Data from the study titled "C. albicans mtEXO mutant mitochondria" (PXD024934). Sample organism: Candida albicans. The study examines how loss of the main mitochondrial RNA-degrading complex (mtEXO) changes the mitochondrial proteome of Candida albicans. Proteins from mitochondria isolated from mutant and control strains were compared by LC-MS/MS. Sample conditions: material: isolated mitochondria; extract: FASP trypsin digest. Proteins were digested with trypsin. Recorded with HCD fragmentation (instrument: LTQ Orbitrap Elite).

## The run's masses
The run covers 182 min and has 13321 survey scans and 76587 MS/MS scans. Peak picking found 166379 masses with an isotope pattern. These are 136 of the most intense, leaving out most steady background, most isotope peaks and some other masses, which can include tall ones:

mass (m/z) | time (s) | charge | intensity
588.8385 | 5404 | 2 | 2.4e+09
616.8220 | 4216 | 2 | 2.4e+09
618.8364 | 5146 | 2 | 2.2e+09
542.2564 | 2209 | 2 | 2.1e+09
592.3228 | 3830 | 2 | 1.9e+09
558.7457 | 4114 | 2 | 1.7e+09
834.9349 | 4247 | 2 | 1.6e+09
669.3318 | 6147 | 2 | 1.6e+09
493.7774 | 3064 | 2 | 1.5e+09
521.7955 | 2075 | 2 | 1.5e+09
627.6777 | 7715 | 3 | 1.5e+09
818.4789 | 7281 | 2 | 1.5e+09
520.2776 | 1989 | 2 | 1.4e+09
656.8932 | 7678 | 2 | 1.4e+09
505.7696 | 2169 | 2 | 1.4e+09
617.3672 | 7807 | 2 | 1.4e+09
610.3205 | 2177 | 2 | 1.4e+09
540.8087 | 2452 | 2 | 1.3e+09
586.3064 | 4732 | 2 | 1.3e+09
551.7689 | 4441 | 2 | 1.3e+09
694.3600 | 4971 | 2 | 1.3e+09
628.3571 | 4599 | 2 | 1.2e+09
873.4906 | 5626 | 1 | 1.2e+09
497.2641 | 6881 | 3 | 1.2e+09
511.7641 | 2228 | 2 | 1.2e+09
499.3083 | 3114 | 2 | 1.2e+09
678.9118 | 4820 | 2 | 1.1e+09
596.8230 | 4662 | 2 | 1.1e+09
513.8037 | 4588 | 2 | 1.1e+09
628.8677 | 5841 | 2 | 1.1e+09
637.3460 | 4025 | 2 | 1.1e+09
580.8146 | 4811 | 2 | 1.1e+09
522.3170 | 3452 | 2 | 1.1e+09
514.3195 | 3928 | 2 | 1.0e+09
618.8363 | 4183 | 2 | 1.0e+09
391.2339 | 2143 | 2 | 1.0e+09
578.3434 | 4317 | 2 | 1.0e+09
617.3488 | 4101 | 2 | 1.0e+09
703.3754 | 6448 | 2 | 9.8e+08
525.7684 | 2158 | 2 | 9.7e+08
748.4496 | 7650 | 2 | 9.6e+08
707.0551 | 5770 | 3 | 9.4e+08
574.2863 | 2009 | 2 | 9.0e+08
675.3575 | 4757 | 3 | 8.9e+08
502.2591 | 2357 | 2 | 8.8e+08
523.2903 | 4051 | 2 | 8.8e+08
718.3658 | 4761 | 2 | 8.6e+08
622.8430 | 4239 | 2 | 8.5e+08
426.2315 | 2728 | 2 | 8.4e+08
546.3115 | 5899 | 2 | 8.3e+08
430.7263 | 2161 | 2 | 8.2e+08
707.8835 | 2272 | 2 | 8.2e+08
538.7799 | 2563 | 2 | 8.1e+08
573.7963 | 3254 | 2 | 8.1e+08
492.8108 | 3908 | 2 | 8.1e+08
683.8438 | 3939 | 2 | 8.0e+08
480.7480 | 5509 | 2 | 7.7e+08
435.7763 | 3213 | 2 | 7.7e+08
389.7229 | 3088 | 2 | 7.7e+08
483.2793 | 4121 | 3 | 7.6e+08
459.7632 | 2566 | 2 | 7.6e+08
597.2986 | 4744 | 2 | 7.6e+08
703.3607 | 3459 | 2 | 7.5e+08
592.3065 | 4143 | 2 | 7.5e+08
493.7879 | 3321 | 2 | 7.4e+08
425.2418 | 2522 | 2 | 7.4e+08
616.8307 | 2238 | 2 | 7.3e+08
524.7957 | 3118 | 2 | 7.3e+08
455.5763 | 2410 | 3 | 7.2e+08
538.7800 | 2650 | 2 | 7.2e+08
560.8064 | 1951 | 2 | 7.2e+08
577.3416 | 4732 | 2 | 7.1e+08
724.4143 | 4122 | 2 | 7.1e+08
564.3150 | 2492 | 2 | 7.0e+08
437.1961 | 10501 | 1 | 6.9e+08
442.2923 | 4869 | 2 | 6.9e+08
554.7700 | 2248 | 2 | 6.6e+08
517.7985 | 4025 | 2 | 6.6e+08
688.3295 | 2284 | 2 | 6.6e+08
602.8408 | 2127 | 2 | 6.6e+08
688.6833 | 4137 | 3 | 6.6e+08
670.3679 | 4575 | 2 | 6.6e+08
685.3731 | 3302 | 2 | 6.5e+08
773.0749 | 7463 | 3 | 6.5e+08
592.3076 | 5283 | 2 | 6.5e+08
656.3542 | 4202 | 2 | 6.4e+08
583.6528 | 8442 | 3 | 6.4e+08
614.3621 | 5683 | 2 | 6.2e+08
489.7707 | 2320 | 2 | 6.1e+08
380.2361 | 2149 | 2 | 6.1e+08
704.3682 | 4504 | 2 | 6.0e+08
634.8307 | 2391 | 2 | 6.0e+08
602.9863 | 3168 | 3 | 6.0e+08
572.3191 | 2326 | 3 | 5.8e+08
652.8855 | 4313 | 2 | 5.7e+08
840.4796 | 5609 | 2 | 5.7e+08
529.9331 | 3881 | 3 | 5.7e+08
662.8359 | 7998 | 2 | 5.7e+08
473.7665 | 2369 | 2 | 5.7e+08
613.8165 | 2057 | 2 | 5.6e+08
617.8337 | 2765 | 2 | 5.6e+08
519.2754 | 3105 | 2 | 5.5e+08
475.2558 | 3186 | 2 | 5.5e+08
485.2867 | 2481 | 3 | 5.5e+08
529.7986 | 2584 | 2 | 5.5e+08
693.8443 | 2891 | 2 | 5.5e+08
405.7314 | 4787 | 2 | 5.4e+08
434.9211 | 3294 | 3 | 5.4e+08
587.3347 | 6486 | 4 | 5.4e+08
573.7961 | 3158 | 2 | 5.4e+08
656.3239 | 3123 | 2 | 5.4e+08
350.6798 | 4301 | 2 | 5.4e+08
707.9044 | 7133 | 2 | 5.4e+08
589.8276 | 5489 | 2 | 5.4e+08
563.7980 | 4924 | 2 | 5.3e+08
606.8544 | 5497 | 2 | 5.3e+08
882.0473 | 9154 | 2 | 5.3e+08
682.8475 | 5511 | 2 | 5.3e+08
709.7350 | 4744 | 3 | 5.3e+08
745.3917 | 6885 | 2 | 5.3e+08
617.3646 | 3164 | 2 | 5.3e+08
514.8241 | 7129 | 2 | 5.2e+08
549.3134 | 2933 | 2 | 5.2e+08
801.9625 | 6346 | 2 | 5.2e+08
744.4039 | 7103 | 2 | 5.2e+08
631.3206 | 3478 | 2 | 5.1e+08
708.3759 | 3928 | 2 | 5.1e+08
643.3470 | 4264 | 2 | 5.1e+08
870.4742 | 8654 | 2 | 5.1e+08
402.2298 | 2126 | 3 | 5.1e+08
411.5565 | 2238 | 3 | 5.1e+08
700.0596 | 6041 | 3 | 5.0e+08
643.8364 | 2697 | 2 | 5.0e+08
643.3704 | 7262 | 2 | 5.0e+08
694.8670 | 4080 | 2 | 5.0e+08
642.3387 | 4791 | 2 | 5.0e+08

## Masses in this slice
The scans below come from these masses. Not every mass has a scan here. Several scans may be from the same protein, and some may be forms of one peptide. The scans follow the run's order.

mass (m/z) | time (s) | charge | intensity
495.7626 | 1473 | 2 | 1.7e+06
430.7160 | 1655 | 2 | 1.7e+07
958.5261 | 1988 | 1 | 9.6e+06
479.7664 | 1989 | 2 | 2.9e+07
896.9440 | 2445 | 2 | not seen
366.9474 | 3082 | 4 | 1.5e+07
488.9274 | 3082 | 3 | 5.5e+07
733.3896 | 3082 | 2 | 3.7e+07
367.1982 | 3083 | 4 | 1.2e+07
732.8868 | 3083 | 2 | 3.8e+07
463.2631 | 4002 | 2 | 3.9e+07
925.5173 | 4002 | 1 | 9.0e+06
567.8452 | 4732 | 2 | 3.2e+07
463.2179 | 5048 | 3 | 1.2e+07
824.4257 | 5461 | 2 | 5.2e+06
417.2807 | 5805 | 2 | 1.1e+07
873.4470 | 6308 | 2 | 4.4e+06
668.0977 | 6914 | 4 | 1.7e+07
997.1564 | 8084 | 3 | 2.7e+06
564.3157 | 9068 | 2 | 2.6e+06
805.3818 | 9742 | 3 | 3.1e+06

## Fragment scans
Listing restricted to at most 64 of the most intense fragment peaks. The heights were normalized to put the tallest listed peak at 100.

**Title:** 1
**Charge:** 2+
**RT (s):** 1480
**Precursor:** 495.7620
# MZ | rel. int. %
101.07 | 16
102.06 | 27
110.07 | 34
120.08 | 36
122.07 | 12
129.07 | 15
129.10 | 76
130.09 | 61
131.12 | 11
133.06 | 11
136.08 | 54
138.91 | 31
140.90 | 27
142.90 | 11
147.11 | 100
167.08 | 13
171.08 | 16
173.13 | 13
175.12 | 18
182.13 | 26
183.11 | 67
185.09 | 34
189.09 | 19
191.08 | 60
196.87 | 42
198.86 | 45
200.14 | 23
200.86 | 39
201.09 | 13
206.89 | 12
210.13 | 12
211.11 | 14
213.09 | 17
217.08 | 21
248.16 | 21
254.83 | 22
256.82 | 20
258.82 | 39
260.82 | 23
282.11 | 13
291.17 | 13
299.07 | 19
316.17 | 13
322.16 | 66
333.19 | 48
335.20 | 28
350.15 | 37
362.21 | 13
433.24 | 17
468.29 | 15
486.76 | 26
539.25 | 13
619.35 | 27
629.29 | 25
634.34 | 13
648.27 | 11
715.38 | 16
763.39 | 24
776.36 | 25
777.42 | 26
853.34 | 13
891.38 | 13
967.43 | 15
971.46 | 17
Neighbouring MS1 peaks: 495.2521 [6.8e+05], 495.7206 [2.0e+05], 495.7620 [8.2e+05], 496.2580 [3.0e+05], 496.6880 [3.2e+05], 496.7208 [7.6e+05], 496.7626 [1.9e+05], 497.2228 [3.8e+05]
Fragment matches:
y1 +K 147.11
y2 +T 248.16
y3 +S 335.20
y6 +AEV 634.34
y7 +E 763.39
y1-H2O 129.10
y1-NH3 130.09
b2-H2O 210.13
b2-NH3 211.11
b5-H2O 539.25
a1 101.07
a2 200.14
parent-H2O++ 486.76
imm(E) 102.06
Hits:
  QVEAEVSTK, 0.99
From: Phosphatidate cytidylyltransferase (CDS1, A0A1D8PNV9)

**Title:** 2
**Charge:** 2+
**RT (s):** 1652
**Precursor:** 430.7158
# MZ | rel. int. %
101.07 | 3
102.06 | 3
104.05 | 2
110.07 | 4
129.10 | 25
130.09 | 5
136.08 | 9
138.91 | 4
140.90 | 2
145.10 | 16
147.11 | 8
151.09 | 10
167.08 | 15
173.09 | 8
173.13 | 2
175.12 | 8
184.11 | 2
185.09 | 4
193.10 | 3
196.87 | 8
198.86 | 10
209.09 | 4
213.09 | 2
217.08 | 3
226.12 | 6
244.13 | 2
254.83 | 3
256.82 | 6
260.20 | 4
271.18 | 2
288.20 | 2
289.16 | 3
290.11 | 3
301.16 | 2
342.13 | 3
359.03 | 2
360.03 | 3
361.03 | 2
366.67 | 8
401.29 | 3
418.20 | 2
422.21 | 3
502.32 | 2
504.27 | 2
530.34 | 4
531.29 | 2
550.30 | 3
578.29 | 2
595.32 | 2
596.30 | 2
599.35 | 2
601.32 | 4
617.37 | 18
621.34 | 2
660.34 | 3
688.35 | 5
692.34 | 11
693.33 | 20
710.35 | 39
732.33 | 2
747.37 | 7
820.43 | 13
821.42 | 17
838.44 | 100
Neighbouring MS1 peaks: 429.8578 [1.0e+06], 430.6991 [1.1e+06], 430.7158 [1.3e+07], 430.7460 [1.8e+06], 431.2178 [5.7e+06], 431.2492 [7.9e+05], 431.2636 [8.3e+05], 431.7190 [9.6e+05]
Fragment matches: nothing assigned
Hits: unknown

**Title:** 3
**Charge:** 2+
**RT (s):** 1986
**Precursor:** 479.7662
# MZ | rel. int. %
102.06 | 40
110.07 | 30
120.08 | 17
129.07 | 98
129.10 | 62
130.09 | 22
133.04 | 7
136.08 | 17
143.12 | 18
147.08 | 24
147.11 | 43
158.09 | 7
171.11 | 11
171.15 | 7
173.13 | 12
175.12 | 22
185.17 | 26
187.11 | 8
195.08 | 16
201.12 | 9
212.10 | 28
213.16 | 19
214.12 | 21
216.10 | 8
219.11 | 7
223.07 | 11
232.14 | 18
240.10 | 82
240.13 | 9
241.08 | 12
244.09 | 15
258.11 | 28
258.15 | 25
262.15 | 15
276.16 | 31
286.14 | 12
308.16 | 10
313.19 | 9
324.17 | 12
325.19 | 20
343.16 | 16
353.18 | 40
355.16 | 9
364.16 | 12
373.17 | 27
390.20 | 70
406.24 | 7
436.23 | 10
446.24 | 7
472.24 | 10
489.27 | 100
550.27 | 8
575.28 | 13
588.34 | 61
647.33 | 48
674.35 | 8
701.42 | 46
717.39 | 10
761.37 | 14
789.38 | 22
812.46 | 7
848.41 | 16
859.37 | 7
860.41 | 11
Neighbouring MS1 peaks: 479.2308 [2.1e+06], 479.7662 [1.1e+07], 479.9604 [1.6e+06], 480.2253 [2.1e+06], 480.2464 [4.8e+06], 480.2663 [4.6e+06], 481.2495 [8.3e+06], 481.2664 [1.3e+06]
Fragment matches:
y1 +K 147.11
y2 +E 276.16
y3 +N 390.20
y4 +V 489.27
y5 +V 588.34
y6 +L 701.42
b2 +EQ 258.11
y1-H2O 129.10
y1-NH3 130.09
y2-H2O 258.15
y3-NH3 373.17
y4-NH3 472.24
y7-NH3 812.46
y7-H2O++ 406.24
b2-H2O 240.10
b2-NH3 241.08
b3-H2O 353.18
a1 102.06
int LV-CO 185.17
int LV 213.16
int VN 214.12
int NE-CO 216.10
int NE 244.09
int VVN 313.19
int VNE 343.16
Hits:
  EQLVVNEK, 0.99
From: Phosphatidate cytidylyltransferase (CDS1, A0A1D8PNV9)

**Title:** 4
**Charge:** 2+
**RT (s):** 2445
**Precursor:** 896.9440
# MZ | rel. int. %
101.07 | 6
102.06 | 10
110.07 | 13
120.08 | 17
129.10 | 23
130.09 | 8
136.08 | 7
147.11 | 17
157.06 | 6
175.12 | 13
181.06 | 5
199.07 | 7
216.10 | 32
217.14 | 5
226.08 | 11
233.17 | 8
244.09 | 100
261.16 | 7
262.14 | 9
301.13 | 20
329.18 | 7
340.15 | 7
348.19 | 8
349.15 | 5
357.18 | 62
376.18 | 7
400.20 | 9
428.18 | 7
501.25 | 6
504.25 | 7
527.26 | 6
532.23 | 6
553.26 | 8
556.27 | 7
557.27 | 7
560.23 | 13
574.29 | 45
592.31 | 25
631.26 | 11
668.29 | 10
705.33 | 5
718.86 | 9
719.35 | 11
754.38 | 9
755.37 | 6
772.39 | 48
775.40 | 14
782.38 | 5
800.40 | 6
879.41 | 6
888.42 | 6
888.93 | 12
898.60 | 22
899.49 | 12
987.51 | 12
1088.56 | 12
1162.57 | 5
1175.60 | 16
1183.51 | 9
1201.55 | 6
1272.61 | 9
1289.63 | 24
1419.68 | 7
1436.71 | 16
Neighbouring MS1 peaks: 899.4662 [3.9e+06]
Fragment matches:
y1 +K 147.11
y2 +D 262.14
y3 +N 376.18
y5 +PT 574.29
y7 +PT 772.39
y9 +SK 987.51
y10 +T 1088.56
y11 +S 1175.60
y12 +N 1289.63
y13 +F 1436.71
y13++ 718.86
y14++ +L 775.40
b2 +NE 244.09
b3 +L 357.18
b4 +F 504.25
b6 +NS 705.33
y1-H2O 129.10
y1-NH3 130.09
y5-H2O 556.27
y7-H2O 754.38
y12-NH3 1272.61
y13-NH3 1419.68
b2-H2O 226.08
b3-NH3 340.15
a2 216.10
a3 329.18
int LF-CO 233.17
int LF 261.16
int FNS 349.15
int PTND 428.18
imm(E) 102.06
imm(F) 120.08
y13++ isotope 719.35
Hits:
  NELFNSTSKPTPTNDK, 0.99
From: Phosphatidate cytidylyltransferase (CDS1, A0A1D8PNV9)

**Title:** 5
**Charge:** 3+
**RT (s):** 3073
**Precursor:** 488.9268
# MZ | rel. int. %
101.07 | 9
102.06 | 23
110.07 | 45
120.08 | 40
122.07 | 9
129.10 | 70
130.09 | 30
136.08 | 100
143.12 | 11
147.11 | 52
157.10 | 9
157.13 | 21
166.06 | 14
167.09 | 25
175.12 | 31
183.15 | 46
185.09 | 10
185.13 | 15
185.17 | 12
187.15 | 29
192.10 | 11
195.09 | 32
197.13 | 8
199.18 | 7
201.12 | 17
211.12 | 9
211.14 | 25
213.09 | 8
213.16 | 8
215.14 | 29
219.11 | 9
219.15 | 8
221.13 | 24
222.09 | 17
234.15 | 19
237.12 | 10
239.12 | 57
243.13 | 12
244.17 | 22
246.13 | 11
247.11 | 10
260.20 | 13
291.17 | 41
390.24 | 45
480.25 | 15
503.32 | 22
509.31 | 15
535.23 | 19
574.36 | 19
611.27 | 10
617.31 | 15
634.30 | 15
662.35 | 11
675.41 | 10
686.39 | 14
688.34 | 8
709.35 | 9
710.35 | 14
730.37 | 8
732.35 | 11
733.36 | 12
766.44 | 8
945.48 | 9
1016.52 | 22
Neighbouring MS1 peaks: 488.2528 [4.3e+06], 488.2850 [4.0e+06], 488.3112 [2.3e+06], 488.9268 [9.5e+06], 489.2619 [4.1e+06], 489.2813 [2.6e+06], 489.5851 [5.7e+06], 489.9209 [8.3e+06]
Fragment matches:
y1 +K 147.11
y3++ +GE 167.09
y4 +F 480.25
y5 +H 617.31
y6 +A 688.34
y9 +SGL 945.48
y10 +A 1016.52
b2 +TH 239.12
y1-H2O 129.10
y1-NH3 130.09
a2 211.12
imm(E) 102.06
imm(H) 110.07
imm(F) 120.08
Hits:
  THPLASGLAHFGEK, 0.99
From: Alpha/beta hydrolase fold-3 domain-containing protein (CAALFM_C200060CA, Q59L46)

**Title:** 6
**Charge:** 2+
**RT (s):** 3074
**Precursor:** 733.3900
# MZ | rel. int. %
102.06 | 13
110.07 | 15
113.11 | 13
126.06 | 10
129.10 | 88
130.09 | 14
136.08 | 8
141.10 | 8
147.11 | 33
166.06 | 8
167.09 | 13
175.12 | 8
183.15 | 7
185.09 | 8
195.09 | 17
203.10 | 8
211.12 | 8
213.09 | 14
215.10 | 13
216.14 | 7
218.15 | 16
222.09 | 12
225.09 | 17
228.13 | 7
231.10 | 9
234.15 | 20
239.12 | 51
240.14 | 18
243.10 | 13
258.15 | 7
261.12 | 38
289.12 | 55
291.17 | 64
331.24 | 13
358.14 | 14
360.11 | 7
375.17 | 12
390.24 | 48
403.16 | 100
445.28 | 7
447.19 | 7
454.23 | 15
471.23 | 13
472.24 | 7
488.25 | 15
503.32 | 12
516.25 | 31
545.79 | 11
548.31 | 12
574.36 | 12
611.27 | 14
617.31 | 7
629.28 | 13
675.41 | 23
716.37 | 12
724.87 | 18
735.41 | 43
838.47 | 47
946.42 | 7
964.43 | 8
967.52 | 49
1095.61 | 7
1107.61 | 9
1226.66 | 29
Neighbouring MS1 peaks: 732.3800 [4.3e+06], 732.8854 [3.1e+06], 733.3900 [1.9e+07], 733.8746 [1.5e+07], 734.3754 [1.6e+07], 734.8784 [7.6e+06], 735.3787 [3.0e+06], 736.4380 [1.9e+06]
Fragment matches:
y1 +K 147.11
y5 617.31
y12 1226.66
b2 +TH 239.12
y1-H2O 129.10
y1-NH3 130.09
y2-H2O 258.15
b10-H2O 967.52
a2 211.12
imm(E) 102.06
imm(H) 110.07
Hits:
  THPLASGLAHFGEK with an M+1 precursor, 0.35
  something else, 0.65
From: Alpha/beta hydrolase fold-3 domain-containing protein (CAALFM_C200060CA, Q59L46), if the peptide is right

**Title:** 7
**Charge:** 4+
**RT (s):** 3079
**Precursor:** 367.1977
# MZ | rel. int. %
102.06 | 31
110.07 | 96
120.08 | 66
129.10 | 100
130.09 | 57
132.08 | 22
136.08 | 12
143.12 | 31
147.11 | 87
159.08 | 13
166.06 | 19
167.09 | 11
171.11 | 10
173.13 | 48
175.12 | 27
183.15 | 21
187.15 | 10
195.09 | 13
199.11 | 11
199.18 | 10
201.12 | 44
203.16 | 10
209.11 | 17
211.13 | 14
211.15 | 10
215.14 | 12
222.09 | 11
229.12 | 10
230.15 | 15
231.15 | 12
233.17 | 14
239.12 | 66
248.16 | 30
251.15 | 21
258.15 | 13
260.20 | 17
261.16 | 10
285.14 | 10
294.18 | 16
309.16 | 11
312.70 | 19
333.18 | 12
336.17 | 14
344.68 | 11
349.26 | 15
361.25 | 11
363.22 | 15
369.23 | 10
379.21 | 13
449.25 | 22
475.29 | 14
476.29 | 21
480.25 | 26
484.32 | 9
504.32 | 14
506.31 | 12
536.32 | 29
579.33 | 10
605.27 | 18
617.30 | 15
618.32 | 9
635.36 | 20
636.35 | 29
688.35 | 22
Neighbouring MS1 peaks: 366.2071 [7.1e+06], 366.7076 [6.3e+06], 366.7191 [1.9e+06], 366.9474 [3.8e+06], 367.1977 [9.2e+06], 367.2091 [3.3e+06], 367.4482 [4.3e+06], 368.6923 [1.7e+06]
Fragment matches:
y1 +K 147.11
y3 +GE 333.18
y3++ 167.09
y4 +F 480.25
y5 +H 617.30
y5++ 309.16
y6 +A 688.35
y6++ 344.68
b2 +TH 239.12
b3 +P 336.17
b4 +L 449.25
y1-H2O 129.10
y1-NH3 130.09
y2-H2O 258.15
int GLAH 379.21
imm(E) 102.06
imm(H) 110.07
imm(F) 120.08
Hits:
  THPLASGLAHFGEK with an M+1 precursor, 0.99
From: Alpha/beta hydrolase fold-3 domain-containing protein (CAALFM_C200060CA, Q59L46)

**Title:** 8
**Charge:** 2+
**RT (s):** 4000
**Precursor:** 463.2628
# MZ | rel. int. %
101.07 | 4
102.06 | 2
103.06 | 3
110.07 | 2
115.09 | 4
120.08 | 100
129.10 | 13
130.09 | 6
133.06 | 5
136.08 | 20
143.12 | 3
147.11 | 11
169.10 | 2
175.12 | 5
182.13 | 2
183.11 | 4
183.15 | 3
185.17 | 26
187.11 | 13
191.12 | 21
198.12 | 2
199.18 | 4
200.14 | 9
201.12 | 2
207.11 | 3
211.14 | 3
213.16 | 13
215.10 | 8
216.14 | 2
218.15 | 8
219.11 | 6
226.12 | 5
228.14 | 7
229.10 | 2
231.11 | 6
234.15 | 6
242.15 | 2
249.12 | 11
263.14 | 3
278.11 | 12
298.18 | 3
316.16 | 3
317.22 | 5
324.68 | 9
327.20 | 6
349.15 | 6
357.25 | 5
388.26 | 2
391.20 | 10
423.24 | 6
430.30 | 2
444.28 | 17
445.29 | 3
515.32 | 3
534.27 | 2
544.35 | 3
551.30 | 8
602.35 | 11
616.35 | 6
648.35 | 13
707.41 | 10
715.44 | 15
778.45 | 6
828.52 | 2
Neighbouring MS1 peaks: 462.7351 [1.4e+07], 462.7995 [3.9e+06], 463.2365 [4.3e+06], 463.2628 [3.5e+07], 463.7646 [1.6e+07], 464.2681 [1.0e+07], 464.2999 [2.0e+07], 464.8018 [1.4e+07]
Fragment matches:
y1 +K 147.11
y2 +A 218.15
y3 +V 317.22
y4 +L 430.30
y5 +N 544.35
y6 +Y 707.41
y7 +A 778.45
b2 +FA 219.11
y1-H2O 129.10
y1-NH3 130.09
y2-H2O 200.14
y2-NH3 201.12
a2 191.12
int NLV 327.20
int AYN 349.15
int YNL 391.20
imm(F) 120.08
imm(Y) 136.08
Hits:
  FAYNLVAK, 0.99
From: Alpha/beta hydrolase fold-3 domain-containing protein (CAALFM_C200060CA, Q59L46)

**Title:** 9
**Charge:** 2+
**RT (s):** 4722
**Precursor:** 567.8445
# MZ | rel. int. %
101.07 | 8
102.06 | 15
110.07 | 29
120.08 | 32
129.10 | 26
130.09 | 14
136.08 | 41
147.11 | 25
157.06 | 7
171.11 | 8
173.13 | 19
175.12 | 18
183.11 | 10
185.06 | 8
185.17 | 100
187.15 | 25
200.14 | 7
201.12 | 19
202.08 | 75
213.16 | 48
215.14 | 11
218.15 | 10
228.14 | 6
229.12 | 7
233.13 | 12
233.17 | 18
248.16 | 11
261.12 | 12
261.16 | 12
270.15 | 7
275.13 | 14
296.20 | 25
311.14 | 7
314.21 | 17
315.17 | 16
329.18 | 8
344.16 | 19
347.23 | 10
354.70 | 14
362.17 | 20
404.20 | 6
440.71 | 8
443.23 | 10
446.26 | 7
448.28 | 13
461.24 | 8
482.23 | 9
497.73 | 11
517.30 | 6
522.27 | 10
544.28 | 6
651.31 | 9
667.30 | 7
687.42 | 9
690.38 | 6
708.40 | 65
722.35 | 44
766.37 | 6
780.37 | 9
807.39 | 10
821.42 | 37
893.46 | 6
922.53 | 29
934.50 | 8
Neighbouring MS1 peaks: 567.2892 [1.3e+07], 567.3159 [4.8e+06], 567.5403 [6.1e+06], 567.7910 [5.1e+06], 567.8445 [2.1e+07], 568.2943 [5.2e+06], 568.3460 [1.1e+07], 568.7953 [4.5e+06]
Fragment matches:
y1 +K 147.11
y2 +T 248.16
y3 +V 347.23
y4 +T 448.28
y6 +PY 708.40
y6++ 354.70
y8 +TL 922.53
b2 +LV 213.16
b3 +T 314.21
y1-H2O 129.10
y1-NH3 130.09
y6-H2O 690.38
b3-H2O 296.20
a2 185.17
int PYT-H2O 344.16
int PYT 362.17
int PYTV 461.24
imm(Y) 136.08
Hits:
  LVTLPYTVTK, 0.99
From: Alpha/beta hydrolase fold-3 domain-containing protein (CAALFM_C200060CA, Q59L46)

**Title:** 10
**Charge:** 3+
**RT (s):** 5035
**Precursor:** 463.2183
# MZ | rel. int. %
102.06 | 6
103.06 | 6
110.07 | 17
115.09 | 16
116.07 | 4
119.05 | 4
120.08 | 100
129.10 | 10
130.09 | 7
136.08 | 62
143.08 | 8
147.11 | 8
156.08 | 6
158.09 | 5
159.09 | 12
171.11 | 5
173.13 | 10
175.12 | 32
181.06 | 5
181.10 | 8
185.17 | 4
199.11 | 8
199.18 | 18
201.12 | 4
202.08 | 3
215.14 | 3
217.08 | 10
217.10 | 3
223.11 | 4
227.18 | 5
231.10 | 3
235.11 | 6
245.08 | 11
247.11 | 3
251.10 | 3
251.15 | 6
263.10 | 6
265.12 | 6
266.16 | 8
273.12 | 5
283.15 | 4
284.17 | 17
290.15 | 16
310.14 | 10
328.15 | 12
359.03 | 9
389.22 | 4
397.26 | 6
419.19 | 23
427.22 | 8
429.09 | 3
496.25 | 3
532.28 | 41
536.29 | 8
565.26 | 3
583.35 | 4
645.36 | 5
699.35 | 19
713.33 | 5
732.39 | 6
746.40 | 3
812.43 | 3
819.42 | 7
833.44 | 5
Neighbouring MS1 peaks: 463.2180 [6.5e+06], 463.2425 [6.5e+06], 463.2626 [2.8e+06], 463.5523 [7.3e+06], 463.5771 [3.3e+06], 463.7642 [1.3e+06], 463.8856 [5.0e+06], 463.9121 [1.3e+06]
Fragment matches:
y1 +K 147.11
y2 +H 284.17
y3 +I 397.26
y5 +YW 746.40
y6 +S 833.44
b2 +FD 263.10
y1-H2O 129.10
y1-NH3 130.09
y2-H2O 266.16
a2 235.11
imm(E) 102.06
imm(H) 110.07
imm(F) 120.08
imm(Y) 136.08
imm(W) 159.09
Hits:
  FDEYSYWIHK, 0.99
From: Alpha/beta hydrolase fold-3 domain-containing protein (CAALFM_C200060CA, Q59L46)
Likely co-fragmented peptide: AAPTEVSSILEDR/3 at m/z 463.24, with b2 143.08, y1 175.12, y2 290.15, y3 419.19, y4 532.28, y5 645.36, y6 732.39, y7 819.42

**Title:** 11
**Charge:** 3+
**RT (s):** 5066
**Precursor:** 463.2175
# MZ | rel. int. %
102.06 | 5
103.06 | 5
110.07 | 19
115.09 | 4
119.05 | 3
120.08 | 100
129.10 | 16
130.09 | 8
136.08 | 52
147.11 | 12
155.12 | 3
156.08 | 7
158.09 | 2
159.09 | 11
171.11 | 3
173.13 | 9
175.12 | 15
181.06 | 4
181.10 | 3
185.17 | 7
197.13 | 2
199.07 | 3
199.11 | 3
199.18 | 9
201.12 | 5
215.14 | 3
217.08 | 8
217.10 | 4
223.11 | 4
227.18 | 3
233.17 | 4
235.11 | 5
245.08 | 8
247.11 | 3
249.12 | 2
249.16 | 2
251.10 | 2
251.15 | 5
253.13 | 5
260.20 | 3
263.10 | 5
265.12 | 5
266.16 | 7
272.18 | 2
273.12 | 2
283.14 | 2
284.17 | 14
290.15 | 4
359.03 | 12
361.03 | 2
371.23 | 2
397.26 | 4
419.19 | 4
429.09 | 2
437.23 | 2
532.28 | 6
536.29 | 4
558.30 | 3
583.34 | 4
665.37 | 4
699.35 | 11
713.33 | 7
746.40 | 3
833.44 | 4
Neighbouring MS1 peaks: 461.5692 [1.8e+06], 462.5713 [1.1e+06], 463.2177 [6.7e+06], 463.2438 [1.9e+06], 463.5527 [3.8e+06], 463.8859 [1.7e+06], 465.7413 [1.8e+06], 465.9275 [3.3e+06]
The same precursor as scan 10. Shared peaks include scan 10's b2, y1, y2, y3, y5 and y6.
Fragment matches:
y1 +K 147.11
y2 +H 284.17
y3 +I 397.26
y4 +W 583.34
y5 +Y 746.40
y6 +S 833.44
b2 +FD 263.10
y1-H2O 129.10
y1-NH3 130.09
y2-H2O 266.16
a2 235.11
int DE-CO 217.08
int YS-CO 223.11
int DE 245.08
int YS 251.10
int IH 251.15
int WIH 437.23
imm(E) 102.06
imm(H) 110.07
imm(F) 120.08
imm(Y) 136.08
imm(W) 159.09
Hits:
  FDEYSYWIHK, 0.99
From: Alpha/beta hydrolase fold-3 domain-containing protein (CAALFM_C200060CA, Q59L46)

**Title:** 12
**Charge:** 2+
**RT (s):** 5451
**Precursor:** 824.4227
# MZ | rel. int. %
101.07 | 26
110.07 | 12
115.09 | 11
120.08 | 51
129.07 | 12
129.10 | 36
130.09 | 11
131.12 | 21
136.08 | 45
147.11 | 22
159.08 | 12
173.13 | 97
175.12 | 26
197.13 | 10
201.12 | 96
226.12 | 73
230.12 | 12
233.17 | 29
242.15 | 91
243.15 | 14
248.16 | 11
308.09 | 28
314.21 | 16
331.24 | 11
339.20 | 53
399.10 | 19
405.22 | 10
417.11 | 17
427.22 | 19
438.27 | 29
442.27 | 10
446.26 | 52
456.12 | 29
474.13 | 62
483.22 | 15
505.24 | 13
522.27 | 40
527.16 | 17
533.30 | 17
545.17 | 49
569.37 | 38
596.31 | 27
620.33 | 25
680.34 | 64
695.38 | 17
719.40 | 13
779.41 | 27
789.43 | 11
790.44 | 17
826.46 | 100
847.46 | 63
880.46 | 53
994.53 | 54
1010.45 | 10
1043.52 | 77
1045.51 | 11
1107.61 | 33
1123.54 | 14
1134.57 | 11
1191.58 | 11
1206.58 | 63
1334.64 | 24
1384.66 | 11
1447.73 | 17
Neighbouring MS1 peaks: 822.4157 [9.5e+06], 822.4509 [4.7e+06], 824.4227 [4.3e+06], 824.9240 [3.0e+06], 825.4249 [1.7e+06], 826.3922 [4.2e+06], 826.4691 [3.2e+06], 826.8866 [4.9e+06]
Fragment matches:
y1 +R 175.12
y4 +PYS 522.27
y6 +GT 680.34
y7 +V 779.41
y8 +T 880.46
y9 +Y 1043.52
y10 +Y 1206.58
y11 +Q 1334.64
y12 +L 1447.73
b2 +TV 201.12
b3 +L 314.21
b4 +Q 442.27
y4-NH3 505.24
a2 173.13
int LQY 405.22
imm(Q) 101.07
imm(Y) 136.08
Hits:
  TVLQYYTVGTPYSR, 0.90
From: Alpha/beta hydrolase fold-3 domain-containing protein (CAALFM_C200060CA, Q59L46)

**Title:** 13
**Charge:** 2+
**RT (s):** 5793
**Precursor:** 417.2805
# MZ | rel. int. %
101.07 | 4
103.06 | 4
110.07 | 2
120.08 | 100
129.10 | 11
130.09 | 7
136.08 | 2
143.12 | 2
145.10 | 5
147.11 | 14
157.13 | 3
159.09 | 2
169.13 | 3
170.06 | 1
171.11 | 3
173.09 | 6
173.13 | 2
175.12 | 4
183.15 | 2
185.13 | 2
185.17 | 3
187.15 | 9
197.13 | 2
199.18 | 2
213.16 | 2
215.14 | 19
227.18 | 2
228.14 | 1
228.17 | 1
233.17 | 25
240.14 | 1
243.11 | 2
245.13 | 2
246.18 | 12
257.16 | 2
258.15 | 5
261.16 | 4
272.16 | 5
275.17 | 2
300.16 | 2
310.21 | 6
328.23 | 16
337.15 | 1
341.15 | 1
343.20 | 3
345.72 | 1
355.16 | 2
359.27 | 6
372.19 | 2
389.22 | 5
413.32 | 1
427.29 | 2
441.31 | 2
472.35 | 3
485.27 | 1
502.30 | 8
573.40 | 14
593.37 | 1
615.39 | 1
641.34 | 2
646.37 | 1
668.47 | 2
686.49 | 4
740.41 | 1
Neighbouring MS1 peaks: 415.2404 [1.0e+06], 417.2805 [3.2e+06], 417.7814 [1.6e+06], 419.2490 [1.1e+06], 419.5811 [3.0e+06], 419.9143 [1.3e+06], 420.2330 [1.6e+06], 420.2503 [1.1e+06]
Fragment matches:
y1 +K 147.11
y2 +V 246.18
y3 +L 359.27
y4 +L 472.35
y5 +T 573.40
y6 +L 686.49
b2 +FL 261.16
y1-H2O 129.10
y1-NH3 130.09
y2-H2O 228.17
y6-H2O 668.47
a2 233.17
int LV-CO 185.17
int LT-CO 187.15
int LT-H2O 197.13
int LL-CO 199.18
int LV 213.16
int LT 215.14
int LL 227.18
int LTL-H2O 310.21
int LTL 328.23
int TLLV 427.29
int LTLL 441.31
imm(F) 120.08
Hits:
  FLTLLVK, 0.99
From: Phosphatidate cytidylyltransferase (CDS1, A0A1D8PNV9)

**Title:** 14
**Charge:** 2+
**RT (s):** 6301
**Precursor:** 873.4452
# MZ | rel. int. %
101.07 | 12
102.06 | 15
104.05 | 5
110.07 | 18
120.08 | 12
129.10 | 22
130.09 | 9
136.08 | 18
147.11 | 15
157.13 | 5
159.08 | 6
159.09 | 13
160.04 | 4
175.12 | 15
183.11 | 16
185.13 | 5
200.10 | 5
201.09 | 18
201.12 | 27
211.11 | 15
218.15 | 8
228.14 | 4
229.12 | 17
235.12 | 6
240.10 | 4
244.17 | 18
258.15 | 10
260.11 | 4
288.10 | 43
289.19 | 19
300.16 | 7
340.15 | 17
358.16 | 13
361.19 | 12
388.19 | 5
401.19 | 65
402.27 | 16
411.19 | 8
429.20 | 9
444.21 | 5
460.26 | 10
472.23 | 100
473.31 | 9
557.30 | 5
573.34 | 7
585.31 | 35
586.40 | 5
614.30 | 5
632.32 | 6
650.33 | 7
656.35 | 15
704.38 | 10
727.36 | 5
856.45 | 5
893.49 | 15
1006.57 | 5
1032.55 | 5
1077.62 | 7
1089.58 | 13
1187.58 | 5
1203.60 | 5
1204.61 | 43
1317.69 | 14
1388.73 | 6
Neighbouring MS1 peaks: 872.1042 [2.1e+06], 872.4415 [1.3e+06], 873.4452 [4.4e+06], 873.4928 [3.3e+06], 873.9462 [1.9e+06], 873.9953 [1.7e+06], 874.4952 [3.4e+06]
Fragment matches:
y1 +R 175.12
y3 +GE 361.19
y4 +V 460.26
y5 +I 573.34
y6 +M 704.38
y9 +NTL 1032.55
y10 +G 1089.58
y11 +N(deam) 1204.61
y12 +L 1317.69
y13 +A 1388.73
b2 +EV 229.12
b3 +E 358.16
b4 +A 429.20
y11-NH3 1187.58
b2-H2O 211.11
b3-H2O 340.15
b4-H2O 411.19
a1 102.06
a2 201.12
int VEA 300.16
imm(M) 104.05
Hits:
  EVEALN(deam)GNTLMIVGER, 0.99
From: Alpha/beta hydrolase fold-3 domain-containing protein (CAALFM_C200060CA, Q59L46)

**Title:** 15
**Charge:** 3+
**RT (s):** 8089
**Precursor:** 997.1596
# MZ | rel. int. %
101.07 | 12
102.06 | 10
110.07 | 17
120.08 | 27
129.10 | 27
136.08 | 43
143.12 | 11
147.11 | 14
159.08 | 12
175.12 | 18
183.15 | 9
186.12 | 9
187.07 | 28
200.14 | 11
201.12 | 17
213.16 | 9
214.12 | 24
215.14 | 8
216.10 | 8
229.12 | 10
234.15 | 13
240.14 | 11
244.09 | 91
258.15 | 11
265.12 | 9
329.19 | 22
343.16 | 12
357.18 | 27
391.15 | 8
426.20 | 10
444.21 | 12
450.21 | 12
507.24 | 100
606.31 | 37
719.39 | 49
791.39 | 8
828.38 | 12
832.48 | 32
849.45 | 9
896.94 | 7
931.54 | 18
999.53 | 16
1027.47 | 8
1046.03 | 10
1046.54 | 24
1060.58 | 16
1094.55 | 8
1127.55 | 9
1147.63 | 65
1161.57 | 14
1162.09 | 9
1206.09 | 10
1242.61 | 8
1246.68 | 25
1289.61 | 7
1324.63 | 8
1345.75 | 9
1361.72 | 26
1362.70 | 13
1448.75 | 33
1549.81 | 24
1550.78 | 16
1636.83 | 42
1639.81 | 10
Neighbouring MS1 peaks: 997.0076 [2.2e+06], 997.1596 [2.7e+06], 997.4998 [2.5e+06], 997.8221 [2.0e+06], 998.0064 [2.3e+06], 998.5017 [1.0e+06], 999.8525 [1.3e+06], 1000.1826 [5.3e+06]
Fragment matches:
y1 +K 147.11
y2 +S 234.15
y8 1027.47
y10 +YV 1289.61
y19++ 1046.03
y22++ +YTE 1242.61
b3 +GGV 214.12
b4 +E 343.16
y1-H2O 129.10
a3 186.12
imm(E) 102.06
imm(H) 110.07
imm(Y) 136.08
y19++ isotope 1046.54
Hits:
  GGVEYYTEPGGIHAGLVYVEC(cam)LDYISK, 0.85
  something else, 0.15
From: Alpha/beta hydrolase fold-3 domain-containing protein (CAALFM_C200060CA, Q59L46)

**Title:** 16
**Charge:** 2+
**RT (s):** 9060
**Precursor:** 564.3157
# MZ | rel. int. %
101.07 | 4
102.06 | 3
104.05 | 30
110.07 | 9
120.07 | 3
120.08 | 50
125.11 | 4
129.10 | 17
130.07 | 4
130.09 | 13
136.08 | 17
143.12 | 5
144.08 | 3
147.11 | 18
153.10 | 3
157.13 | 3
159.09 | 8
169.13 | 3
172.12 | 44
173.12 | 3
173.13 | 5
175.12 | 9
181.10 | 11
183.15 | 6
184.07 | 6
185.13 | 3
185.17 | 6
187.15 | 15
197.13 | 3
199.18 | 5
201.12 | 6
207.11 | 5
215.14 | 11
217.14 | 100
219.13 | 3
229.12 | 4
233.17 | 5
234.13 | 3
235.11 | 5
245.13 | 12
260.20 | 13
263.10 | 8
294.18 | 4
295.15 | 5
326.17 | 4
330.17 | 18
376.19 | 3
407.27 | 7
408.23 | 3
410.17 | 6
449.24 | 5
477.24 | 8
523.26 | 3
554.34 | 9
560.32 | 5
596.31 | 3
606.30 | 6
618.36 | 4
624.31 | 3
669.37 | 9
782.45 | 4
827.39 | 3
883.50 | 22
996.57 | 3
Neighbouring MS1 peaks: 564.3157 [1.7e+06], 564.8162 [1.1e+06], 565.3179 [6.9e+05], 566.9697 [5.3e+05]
Fragment matches:
y1 +K 147.11
y2 +L 260.20
y3 +F 407.27
y4 +F 554.34
y5 +D 669.37
y6 +I 782.45
y7 +T 883.50
y8 +I 996.57
b2 +MI 245.13
y1-H2O 129.10
y1-NH3 130.09
a2 217.14
int IT-CO 187.15
int IT-H2O 197.13
int ID-CO 201.12
int IT 215.14
int ID 229.12
int DF-CO 235.11
int DF 263.10
int FF 295.15
int TID 330.17
int IDF 376.19
int DFF 410.17
int TIDF 477.24
int IDFF 523.26
imm(M) 104.05
imm(F) 120.08
Hits:
  MITIDFFLK, 0.99
From: Alpha/beta hydrolase fold-3 domain-containing protein (CAALFM_C200060CA, Q59L46)

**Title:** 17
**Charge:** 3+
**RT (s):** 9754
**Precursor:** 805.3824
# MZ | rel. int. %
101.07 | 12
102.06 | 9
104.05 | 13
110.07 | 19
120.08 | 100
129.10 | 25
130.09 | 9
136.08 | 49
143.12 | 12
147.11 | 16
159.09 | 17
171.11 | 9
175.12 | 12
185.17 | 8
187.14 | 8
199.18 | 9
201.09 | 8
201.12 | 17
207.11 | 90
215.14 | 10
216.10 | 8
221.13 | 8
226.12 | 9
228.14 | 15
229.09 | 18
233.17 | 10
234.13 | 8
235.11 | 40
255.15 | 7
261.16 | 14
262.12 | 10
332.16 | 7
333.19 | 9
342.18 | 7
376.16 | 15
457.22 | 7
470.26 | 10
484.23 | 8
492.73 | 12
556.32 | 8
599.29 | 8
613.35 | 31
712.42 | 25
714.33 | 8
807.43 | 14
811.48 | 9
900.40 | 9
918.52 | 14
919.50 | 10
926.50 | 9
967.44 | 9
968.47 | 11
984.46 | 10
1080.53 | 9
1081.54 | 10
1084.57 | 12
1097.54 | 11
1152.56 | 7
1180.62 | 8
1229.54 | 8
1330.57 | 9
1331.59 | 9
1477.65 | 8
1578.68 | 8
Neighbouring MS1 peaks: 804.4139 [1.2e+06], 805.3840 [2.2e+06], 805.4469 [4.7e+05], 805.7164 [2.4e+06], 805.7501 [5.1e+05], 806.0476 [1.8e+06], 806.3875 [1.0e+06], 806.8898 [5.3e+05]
Fragment matches:
y1 +K 147.11
y2 +W 333.19
y3 +H 470.26
y4 +E 599.29
y5 +D 714.33
y6 +W 900.40
y9 +NTN 1229.54
y10 +T 1330.57
y11 +F 1477.65
y12 +T 1578.68
b2 +SF 235.11
y1-H2O 129.10
y1-NH3 130.09
a2 207.11
int INN 342.18
int NNF 376.16
imm(E) 102.06
imm(H) 110.07
imm(F) 120.08
imm(W) 159.09
Hits:
  SFINNFLTFTNTNWDEHWK, 0.99
From: Alpha/beta hydrolase fold-3 domain-containing protein (CAALFM_C200060CA, Q59L46)

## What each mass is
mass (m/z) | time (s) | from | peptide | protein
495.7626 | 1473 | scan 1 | QVEAEVSTK | CDS1
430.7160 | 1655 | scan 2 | unknown | -
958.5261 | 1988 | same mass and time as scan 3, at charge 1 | EQLVVNEK | CDS1
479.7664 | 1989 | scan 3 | EQLVVNEK | CDS1
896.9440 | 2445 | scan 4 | NELFNSTSKPTPTNDK | CDS1
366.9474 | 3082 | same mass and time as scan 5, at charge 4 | THPLASGLAHFGEK | Alpha/beta hydrolase fold-3 domain-containing protein (Q59L46)
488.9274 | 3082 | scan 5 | THPLASGLAHFGEK | Alpha/beta hydrolase fold-3 domain-containing protein (Q59L46)
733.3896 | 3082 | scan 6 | THPLASGLAHFGEK with an M+1 precursor (only a guess) | Alpha/beta hydrolase fold-3 domain-containing protein (Q59L46), if the peptide is right
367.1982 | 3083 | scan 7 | THPLASGLAHFGEK with an M+1 precursor | Alpha/beta hydrolase fold-3 domain-containing protein (Q59L46)
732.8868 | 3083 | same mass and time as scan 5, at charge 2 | THPLASGLAHFGEK | Alpha/beta hydrolase fold-3 domain-containing protein (Q59L46)
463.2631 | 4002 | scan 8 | FAYNLVAK | Alpha/beta hydrolase fold-3 domain-containing protein (Q59L46)
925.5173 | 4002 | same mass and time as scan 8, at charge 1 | FAYNLVAK | Alpha/beta hydrolase fold-3 domain-containing protein (Q59L46)
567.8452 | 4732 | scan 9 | LVTLPYTVTK | Alpha/beta hydrolase fold-3 domain-containing protein (Q59L46)
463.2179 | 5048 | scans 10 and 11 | FDEYSYWIHK | Alpha/beta hydrolase fold-3 domain-containing protein (Q59L46)
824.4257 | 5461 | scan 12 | TVLQYYTVGTPYSR | Alpha/beta hydrolase fold-3 domain-containing protein (Q59L46)
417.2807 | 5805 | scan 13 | FLTLLVK | CDS1
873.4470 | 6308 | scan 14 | EVEALN(deam)GNTLMIVGER | Alpha/beta hydrolase fold-3 domain-containing protein (Q59L46)
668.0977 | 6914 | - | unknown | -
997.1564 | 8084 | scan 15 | GGVEYYTEPGGIHAGLVYVEC(cam)LDYISK | Alpha/beta hydrolase fold-3 domain-containing protein (Q59L46)
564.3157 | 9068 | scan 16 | MITIDFFLK | Alpha/beta hydrolase fold-3 domain-containing protein (Q59L46)
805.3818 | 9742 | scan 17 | SFINNFLTFTNTNWDEHWK | Alpha/beta hydrolase fold-3 domain-containing protein (Q59L46)

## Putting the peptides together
- Scans 1, 3, 4 and 13: 4 peptides of Phosphatidate cytidylyltransferase (CDS1, A0A1D8PNV9). These scans cover residues 12-20, 29-44, 51-58 and 154-160 of its 451 residues.
- Scans 5, 7, 8, 9, 10, 11, 12, 14, 15, 16 and 17: 9 peptides of Alpha/beta hydrolase fold-3 domain-containing protein (CAALFM_C200060CA, Q59L46). These scans cover residues 5-37, 84-107, 277-311, 327-353 and 368-375 of its 381 residues. Scan 6 may belong here too.